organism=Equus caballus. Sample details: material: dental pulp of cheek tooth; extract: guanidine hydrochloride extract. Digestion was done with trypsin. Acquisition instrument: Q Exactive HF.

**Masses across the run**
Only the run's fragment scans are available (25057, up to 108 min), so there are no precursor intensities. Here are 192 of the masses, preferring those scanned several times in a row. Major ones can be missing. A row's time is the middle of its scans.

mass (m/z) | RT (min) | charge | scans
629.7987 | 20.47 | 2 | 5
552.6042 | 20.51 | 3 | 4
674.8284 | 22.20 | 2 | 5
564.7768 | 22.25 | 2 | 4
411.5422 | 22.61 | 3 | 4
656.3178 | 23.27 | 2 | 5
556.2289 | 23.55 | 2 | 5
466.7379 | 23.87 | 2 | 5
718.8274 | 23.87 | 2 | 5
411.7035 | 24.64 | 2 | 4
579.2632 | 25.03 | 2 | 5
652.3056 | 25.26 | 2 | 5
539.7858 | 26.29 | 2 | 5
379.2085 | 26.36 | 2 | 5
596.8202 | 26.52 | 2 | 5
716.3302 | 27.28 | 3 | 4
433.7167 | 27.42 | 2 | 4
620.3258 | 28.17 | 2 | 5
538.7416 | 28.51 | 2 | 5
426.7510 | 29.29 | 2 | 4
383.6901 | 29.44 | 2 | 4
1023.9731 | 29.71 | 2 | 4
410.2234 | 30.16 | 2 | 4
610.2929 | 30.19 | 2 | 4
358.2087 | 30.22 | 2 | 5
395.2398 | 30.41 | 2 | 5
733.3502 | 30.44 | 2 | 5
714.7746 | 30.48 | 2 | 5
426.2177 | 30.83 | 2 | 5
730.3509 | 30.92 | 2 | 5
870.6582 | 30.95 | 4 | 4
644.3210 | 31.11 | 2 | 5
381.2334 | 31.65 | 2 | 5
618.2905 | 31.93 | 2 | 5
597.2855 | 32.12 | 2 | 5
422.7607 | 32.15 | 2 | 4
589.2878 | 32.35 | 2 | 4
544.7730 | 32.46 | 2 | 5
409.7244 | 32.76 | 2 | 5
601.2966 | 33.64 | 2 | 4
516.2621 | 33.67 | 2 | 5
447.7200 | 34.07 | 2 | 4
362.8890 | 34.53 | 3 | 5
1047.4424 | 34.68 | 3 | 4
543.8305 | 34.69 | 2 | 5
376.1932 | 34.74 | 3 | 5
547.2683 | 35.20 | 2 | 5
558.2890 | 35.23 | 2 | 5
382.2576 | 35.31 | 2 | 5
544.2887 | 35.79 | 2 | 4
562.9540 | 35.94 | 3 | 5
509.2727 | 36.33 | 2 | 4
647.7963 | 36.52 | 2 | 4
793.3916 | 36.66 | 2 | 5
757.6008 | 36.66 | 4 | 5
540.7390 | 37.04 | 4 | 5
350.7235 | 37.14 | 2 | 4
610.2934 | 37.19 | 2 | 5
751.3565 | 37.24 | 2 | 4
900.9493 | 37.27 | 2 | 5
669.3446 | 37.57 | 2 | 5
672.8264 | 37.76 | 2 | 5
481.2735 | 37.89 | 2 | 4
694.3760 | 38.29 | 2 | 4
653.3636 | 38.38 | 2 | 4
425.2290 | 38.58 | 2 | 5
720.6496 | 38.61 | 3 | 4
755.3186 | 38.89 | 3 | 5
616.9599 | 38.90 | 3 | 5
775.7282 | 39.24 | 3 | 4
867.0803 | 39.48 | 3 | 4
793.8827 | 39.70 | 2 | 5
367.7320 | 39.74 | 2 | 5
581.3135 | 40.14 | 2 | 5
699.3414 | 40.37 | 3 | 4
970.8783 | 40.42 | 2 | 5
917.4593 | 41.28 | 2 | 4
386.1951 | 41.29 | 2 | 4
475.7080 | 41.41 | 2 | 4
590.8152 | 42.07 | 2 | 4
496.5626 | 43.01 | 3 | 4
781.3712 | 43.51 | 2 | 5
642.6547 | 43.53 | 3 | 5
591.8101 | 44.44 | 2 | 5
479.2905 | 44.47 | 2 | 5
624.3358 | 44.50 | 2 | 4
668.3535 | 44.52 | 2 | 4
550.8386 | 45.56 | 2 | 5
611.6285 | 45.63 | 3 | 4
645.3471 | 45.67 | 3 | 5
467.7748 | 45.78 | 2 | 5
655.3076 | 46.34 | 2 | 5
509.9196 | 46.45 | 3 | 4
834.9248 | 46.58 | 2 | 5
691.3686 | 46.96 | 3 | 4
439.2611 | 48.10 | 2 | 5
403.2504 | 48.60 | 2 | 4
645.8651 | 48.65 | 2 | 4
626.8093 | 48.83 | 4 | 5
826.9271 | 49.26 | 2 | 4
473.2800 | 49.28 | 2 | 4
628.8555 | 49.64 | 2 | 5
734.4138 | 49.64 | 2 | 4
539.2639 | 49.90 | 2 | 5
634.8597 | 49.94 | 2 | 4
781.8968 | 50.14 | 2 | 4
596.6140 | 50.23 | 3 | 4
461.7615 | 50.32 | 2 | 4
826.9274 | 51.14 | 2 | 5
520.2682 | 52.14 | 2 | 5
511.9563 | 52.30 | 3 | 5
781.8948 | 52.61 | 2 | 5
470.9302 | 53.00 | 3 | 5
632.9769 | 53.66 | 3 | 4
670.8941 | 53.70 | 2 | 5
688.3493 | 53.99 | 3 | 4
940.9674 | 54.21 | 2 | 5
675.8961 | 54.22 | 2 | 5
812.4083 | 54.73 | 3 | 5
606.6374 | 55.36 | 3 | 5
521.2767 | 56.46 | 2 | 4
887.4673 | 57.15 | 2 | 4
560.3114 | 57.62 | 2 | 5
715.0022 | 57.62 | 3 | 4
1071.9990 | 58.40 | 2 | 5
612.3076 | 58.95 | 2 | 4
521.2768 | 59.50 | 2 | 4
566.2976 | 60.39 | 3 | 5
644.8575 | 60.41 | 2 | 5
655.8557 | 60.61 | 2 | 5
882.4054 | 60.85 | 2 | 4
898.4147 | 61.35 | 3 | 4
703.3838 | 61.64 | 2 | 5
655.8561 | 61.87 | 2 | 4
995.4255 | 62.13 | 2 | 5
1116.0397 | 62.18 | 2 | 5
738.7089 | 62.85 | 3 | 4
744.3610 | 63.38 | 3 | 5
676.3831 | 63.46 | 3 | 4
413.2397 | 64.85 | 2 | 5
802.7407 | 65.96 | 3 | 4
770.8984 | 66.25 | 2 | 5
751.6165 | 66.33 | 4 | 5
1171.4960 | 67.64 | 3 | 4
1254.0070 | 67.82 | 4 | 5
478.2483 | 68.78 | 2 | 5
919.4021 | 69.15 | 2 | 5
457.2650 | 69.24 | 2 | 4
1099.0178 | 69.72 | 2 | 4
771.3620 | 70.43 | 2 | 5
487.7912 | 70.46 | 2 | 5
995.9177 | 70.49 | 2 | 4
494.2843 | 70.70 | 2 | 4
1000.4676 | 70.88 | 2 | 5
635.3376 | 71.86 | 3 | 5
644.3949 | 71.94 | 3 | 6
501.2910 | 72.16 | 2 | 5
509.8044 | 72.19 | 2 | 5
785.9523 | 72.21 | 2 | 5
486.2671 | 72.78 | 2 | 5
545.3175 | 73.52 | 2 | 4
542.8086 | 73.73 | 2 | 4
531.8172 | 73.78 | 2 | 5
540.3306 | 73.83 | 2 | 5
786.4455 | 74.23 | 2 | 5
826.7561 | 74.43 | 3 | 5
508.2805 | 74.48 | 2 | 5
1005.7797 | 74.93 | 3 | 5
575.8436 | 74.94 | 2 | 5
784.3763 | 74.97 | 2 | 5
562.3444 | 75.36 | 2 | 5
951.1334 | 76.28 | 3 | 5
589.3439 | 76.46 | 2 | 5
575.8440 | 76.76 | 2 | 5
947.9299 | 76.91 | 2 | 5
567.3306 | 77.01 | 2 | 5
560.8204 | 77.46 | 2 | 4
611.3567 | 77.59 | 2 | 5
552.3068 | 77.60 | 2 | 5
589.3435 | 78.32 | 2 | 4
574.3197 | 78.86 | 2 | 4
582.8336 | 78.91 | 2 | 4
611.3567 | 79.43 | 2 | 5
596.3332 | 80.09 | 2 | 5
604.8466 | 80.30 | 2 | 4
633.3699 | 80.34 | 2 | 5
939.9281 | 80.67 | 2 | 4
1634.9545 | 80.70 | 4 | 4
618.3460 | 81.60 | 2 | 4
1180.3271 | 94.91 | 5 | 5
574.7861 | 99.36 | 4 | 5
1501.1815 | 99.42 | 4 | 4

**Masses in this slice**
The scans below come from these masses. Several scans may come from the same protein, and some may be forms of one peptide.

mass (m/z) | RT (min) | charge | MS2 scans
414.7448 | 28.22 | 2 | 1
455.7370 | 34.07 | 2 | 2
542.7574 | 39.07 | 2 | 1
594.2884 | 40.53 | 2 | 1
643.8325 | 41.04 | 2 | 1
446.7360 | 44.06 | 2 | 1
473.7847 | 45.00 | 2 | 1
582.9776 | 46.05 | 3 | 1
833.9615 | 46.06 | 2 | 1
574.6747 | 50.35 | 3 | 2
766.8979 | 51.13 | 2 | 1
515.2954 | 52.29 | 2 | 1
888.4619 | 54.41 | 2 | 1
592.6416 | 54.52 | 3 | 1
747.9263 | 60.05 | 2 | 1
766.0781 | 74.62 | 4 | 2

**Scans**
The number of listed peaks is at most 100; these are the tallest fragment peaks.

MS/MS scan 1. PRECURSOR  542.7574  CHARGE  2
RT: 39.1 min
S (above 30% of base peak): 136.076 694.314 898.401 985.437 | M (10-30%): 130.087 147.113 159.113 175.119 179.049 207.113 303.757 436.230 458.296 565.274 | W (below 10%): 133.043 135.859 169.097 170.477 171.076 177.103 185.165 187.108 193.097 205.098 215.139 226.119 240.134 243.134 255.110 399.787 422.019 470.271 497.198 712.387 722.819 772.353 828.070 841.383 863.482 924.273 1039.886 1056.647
Assignments: 175.119: y1 +R | 436.230: y3 +FN | 565.274: y4 +E | 694.314: y5 +E | 841.383: y6 +F | 898.401: y7 +G | 985.437: y8 +S | 187.108: b2 +VS | 169.097: b2-H2O | 226.119: b3-H2O | 159.113: a2
Leading candidate: VSGFEEFNR
Conf.: firm, 99%

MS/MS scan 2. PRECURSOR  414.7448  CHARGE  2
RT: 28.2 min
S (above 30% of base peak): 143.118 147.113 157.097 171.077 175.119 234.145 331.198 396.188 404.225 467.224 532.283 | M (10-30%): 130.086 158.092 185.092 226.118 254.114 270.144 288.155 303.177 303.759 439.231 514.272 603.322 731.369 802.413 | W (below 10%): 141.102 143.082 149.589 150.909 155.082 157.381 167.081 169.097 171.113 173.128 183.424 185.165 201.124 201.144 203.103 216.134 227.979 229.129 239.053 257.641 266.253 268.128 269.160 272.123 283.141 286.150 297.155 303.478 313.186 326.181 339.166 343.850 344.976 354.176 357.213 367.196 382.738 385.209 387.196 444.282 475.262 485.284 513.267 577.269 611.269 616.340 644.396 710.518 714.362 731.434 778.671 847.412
Assignments: 147.113: y1 +K | 234.145: y2 +S | 331.198: y3 +P | 444.282: y4 +L | 644.396: y6 +SI | 731.434: y7 +S | 185.092: b2 +PS | 272.123: b3 +S | 385.209: b4 +I | 130.086: y1-NH3 | 216.134: y2-H2O | 313.186: y3-H2O | 357.213: y7-H2O^2 | 167.081: b2-H2O | 254.114: b3-H2O | 367.196: b4-H2O | 157.097: a2 | 270.144: int(SSI-H2O) | 288.155: int(SSI)
Leading candidate: PSSILPSK
Conf.: firm, 99%

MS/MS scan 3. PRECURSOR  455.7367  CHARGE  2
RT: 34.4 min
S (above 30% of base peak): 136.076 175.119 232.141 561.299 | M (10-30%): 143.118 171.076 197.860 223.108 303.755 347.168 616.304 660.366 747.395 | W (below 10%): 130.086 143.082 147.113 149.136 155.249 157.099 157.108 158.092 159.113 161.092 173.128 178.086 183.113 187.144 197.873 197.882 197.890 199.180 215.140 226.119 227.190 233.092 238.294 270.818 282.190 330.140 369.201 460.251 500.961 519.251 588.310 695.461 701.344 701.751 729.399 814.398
Assignments: 175.119: y1 +R | 232.141: y2 +G | 347.168: y3 +D | 460.251: y4 +L | 561.299: y5 +T | 660.366: y6 +V | 747.395: y7 +S | 157.108: y1-H2O | 158.092: y1-NH3 | 330.140: y3-NH3 | 233.092: b2-H2O | 223.108: a2 | 187.144: int(TL-CO) | 215.140: int(TL) | 136.076: imm. Y
Leading candidate: YSVTLDGR
Conf.: firm, 99%

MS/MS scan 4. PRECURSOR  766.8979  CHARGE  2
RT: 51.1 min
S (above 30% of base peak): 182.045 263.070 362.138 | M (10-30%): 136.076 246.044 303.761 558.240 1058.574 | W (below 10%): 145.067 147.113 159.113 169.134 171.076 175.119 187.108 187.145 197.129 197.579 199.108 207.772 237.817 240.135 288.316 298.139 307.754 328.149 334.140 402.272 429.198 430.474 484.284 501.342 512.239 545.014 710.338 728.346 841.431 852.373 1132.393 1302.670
Assignments: 147.113: y1 +K | 402.272: y4 +ALA | 501.342: y5 +V | 1058.574: y10 | 263.070: b2 +DM[Oxidation] | 362.138: b3 +V | 298.139: b3-CH4SO | 334.140: a3 | 199.108: int(PT) | 328.149: int(PTE) | 429.198: int(PTET) | 558.240: int(PTETE)
Leading candidate: DM[Oxidation]VLPTETEVALAK
Conf.: good, 90%

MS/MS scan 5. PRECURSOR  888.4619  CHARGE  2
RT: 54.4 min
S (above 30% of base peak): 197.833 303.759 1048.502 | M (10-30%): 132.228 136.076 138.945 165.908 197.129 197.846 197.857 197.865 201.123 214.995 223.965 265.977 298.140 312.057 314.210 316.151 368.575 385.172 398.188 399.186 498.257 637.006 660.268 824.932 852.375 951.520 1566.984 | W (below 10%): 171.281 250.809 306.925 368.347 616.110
Assignments: 852.375: y7 | 1048.502: y9 +PV | 201.123: b2 +LS | 316.151: b3 +D | 298.140: b3-H2O | 498.257: b5-H2O | 314.210: int(VTL) | 660.268: int(PVSC[Carbamidomethyl]SE)
Leading candidate: LSDVTLVPVSC[Carbamidomethyl]SELEK
Conf.: good, 90%

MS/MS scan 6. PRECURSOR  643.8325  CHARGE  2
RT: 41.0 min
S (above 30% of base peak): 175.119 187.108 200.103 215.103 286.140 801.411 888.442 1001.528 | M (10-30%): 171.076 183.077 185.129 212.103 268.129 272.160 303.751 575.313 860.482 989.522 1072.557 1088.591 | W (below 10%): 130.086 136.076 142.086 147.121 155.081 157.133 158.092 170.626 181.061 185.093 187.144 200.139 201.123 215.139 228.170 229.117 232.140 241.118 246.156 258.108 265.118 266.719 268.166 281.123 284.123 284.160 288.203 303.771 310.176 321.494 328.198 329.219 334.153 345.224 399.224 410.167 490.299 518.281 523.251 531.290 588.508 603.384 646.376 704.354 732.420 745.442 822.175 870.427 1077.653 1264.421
Assignments: 175.119: y1 +R | 246.156: y2 +A | 345.224: y3 +V | 575.313: y5 +TE | 704.354: y6 +E | 801.411: y7 +P | 888.442: y8 +S | 1001.528: y9 +L | 1072.557: y10 +A | 215.103: b2 +DV | 286.140: b3 +A | 399.224: b4 +L | 158.092: y1-NH3 | 328.198: y3-NH3 | 870.427: y8-H2O | 268.129: b3-H2O | 187.108: a2 | 157.133: int(AL-CO) | 185.093: int(SP) | 185.129: int(AL) | 201.123: int(LS) | 229.117: int(EV) | 272.160: int(ALS)
Leading candidate: DVALSPETEVAR
Conf.: firm, 99%
Likely co-fragmented peptide: AQVEQELTTLR [z=2] - 200.103: b2 | 288.203: y2 | 490.299: y4 | 603.384: y5 | 732.420: y6 | 860.482: y7 | 989.522: y8 | 1088.591: y9

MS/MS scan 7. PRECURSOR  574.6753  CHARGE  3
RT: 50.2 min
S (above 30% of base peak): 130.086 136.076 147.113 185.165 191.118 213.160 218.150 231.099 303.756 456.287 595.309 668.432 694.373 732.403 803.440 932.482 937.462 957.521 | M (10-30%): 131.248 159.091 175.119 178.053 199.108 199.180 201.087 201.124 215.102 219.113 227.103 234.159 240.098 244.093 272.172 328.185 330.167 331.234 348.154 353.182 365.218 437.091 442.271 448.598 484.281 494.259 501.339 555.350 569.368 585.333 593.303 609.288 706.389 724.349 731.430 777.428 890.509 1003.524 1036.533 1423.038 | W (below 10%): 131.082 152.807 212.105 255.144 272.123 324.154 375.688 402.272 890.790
Assignments: 147.113: y1 +K | 218.150: y2 +A | 331.234: y3 +L | 402.272: y4 +A | 501.339: y5 +V | 731.430: y7 +TE | 957.521: y9 +PE | 442.271: b4 | 555.350: b5 +L | 668.432: b6 +L | 130.086: y1-NH3 | 201.124: y2-NH3 | 324.154: int(PPE) | 328.185: int(DVL) | 330.167: int(TEV)
Leading candidate: VKDVLLPPETEVALAK
Conf.: firm, 99%

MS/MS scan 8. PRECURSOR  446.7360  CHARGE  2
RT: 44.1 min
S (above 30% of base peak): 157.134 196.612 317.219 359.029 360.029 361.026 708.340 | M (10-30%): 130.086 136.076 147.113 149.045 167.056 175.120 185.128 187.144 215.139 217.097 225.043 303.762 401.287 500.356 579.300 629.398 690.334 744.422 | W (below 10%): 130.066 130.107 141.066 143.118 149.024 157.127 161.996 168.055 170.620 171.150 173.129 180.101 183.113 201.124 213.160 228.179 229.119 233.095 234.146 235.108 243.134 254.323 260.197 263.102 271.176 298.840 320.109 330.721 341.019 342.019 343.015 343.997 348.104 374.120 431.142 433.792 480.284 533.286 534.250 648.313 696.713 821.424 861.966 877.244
Assignments: 147.113: y1 +K | 260.197: y2 +L | 317.219: y3 +G | 579.300: y5 +MM | 708.340: y6 +E | 821.424: y7 +L | 185.128: b2 +AL | 130.086: y1-NH3 | 690.334: y6-H2O | 157.134: a2 | 320.109: int(MMG)
Leading candidate: ALEMMGLK
Conf.: firm, 99%

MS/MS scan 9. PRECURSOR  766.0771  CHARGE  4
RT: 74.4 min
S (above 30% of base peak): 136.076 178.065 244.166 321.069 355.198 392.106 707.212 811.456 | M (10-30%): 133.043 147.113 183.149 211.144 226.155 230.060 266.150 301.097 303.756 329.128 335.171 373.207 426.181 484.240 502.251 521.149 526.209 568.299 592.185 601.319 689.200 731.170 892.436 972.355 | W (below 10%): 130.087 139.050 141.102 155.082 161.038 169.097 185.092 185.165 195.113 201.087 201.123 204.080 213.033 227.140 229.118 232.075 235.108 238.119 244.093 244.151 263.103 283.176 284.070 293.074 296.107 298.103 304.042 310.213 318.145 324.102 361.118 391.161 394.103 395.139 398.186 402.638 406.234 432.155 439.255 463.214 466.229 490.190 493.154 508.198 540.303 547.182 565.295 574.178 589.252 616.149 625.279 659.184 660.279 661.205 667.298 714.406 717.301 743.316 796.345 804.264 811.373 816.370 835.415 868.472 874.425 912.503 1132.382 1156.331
Assignments: nothing assigned
Leading candidate: unidentified

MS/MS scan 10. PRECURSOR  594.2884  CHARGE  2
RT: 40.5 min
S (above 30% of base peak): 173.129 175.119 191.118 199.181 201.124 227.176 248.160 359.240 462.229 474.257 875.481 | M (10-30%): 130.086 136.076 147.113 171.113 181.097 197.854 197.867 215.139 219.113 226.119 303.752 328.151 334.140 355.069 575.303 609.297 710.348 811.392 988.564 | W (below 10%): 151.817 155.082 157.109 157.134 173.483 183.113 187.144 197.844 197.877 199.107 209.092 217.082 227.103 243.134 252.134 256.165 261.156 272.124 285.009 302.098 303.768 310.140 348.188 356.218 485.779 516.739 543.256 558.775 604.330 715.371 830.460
Assignments: 147.113: y1 +K | 261.156: y2 +N | 348.188: y3 +S | 462.229: y5 +GG | 609.297: y6 +F | 710.348: y7 +T | 811.392: y8 +T | 209.092: b2 +[Gln->pyro-Glu]-QP | 130.086: y1-NH3 | 181.097: a2 | 252.134: a3
Leading candidate: [Gln->pyro-Glu]-QPAPTTFGGSNK
Conf.: firm, 99%
Likely co-fragmented peptide: LLEAAITPETK [z=2] - 227.176: b2 | 248.160: y2 | 356.218: b3 | 474.257: y4 | 575.303: y5 | 830.460: y8

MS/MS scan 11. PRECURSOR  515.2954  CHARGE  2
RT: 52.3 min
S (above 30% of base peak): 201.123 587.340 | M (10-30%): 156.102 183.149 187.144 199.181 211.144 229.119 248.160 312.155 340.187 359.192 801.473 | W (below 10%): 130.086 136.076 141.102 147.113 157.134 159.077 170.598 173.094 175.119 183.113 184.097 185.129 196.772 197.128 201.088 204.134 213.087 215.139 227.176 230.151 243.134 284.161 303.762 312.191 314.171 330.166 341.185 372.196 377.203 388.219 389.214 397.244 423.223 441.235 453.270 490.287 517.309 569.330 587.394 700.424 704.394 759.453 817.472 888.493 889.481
Assignments: 147.113: y1 +K | 248.160: y2 +T | 377.203: y3 +E | 490.287: y4 +L | 587.340: y5 +P | 700.424: y6 +L | 801.473: y7 +T | 229.119: b2 +DI | 330.166: b3 +T | 130.086: y1-NH3 | 230.151: y2-H2O | 359.192: y3-H2O | 569.330: y5-H2O | 312.155: b3-H2O | 201.123: a2 | 183.149: int(LP-CO) | 187.144: int(IT-CO) | 197.128: int(IT-H2O) | 211.144: int(LP) | 215.139: int(IT) | 243.134: int(LE) | 312.191: int(TLP) | 340.187: int(PLE) | 441.235: int(PLET) | 453.270: int(LPLE)
Leading candidate: DITLPLETK
Conf.: firm, 99%

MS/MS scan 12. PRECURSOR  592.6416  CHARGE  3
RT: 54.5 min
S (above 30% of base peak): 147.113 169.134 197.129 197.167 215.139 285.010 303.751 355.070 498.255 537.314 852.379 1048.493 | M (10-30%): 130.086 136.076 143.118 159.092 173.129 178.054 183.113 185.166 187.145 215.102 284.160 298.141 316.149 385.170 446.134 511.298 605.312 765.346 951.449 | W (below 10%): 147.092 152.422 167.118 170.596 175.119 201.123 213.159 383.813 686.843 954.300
Same neutral mass as scan 5, at another charge and at about the same time. Recurring here: scan 5's b2, b3, y7 and y9.
Assignments: 147.113: y1 +K | 605.312: y5 | 765.346: y6 +C[Carbamidomethyl] | 852.379: y7 +S | 951.449: y8 +V | 1048.493: y9 +P | 201.123: b2 +LS | 316.149: b3 +D | 130.086: y1-NH3 | 183.113: b2-H2O | 298.141: b3-H2O | 498.255: b5-H2O | 173.129: a2 | 284.160: int(PVS)
Leading candidate: LSDVTLVPVSC[Carbamidomethyl]SELEK
Conf.: firm, 99%

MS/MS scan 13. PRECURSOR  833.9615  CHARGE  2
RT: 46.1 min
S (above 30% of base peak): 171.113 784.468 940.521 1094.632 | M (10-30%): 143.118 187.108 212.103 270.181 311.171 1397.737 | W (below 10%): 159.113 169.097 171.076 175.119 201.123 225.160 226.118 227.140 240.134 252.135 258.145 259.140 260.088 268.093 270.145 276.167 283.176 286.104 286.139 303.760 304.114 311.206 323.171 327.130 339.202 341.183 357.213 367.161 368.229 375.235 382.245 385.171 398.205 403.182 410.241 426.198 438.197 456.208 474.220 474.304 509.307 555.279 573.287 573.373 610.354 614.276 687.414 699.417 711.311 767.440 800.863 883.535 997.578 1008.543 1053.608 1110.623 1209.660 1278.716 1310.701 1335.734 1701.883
Assignments: 175.119: y1 +R | 276.167: y2 +T | 375.235: y3 +V | 474.304: y4 +V | 573.373: y5 +V | 687.414: y6 +N | 784.468: y7 +P | 883.535: y8 +V | 997.578: y9 +N | 1094.632: y10 +P | 1209.660: y11 +D | 1310.701: y12 +T | 1397.737: y13 +S | 171.113: b2 +VA | 270.181: b3 +V | 357.213: b4 +S | 573.287: b6 +TD | 259.140: y2-NH3 | 767.440: y7-NH3 | 339.202: b4-H2O | 555.279: b6-H2O | 143.118: a2 | 159.113: int(VS-CO) | 169.097: int(VS-H2O) | 187.108: int(VS) | 201.123: int(VT) | 212.103: int(PN) | 240.134: int(AVS-H2O) | 258.145: int(AVS) | 286.104: int(STD-H2O) | 304.114: int(STD) | 311.171: int(PNV) | 327.130: int(DPN) | 403.182: int(VSTD) | 410.241: int(VPNV) | 426.198: int(DPNV) | 509.307: int(PNVVV) | 610.354: int(PNVVVT)
Leading candidate: VAVSTDPNVPNVVVTR
Conf.: firm, 99%

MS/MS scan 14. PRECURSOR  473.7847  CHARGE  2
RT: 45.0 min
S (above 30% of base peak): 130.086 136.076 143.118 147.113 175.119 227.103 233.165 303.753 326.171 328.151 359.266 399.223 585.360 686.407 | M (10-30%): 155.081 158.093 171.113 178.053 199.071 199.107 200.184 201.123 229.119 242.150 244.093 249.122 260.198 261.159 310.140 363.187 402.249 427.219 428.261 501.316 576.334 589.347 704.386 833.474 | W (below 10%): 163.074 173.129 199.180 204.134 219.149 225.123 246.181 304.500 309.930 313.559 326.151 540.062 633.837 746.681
Assignments: 147.113: y1 +K | 260.198: y2 +I | 359.266: y3 +V | 585.360: y5 +PE | 686.407: y6 +T | 833.474: y7 +F | 261.159: b2 +LF | 130.086: y1-NH3 | 233.165: a2 | 310.140: int(TPE-H2O) | 326.171: int(PEV) | 328.151: int(TPE) | 427.219: int(TPEV)
Leading candidate: LFTPEVIK
Conf.: firm, 99%

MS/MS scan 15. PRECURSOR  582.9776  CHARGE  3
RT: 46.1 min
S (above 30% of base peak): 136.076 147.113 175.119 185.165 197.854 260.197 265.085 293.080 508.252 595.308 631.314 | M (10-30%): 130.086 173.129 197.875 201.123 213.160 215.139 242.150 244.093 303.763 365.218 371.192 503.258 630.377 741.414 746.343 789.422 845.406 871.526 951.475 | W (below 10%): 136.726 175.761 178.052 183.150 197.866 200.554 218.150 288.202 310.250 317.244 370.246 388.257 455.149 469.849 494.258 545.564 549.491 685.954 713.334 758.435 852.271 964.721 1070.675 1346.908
Assignments: 175.119: y1 +R | 503.258: y5 | 631.314: y6 +Q | 746.343: y7 +D | 845.406: y8 +V | 508.252: b4 | 789.422: b7 +PLA
Leading candidate: HELQPLAIVDQGPSSR
Conf.: good, 90%

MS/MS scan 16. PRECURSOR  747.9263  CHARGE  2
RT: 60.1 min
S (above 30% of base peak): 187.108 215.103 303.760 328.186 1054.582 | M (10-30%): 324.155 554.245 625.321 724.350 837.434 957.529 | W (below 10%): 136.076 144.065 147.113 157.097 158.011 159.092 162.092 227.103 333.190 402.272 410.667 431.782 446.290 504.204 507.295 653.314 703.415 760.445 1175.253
Relative to scan 7, this peptide measures about 227.17 Da lighter. Recurring here: scan 7's y1, y4 and y9. Shifted by that mass: scan 7's b4 to 215.103 (b2 here), b5 to 328.186 (b3 here).
Assignments: 147.113: y1 +K | 402.272: y4 +ALA | 957.529: y9 | 1054.582: y10 +P | 215.103: b2 +DV | 328.186: b3 +L | 187.108: a2 | 227.103: int(PE) | 324.155: int(PPE) | 554.245: int(PPETE) | 653.314: int(PPETEV)
Leading candidate: DVLLPPETEVALAK
Conf.: good, 90%

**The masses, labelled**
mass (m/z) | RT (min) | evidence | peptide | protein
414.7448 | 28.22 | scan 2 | PSSILPSK | MAP4
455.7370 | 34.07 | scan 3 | YSVTLDGR | BLVRB
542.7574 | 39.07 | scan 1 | VSGFEEFNR | TXNDC17
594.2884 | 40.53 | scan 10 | [Gln->pyro-Glu]-QPAPTTFGGSNK | MAP4
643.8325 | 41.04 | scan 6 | DVALSPETEVAR | MAP4
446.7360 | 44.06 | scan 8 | ALEMMGLK | MAP4
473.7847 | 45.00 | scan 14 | LFTPEVIK | ME2
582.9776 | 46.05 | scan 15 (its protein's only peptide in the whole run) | HELQPLAIVDQGPSSR | GJA1 (rests on one peptide)
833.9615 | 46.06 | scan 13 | VAVSTDPNVPNVVVTR | ARHGDIA
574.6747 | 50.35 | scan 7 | VKDVLLPPETEVALAK | MAP4
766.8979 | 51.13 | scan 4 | DM[Oxidation]VLPTETEVALAK | MAP4
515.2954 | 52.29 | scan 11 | DITLPLETK | MAP4
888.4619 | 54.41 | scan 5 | LSDVTLVPVSC[Carbamidomethyl]SELEK | DDAH2
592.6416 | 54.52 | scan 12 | LSDVTLVPVSC[Carbamidomethyl]SELEK | DDAH2
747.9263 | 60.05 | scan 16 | DVLLPPETEVALAK | MAP4
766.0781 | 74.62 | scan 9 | unlabelled | -

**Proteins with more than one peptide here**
- Scans 2, 4, 6, 7, 8, 10, 11 and 16: 8 peptides of Microtubule-associated protein (MAP4, A0A3Q2LJQ0). These scans cover residues 237-244, 331-344, 421-429, 477-504, 1795-1806 and 1831-1838 of its 2221 residues.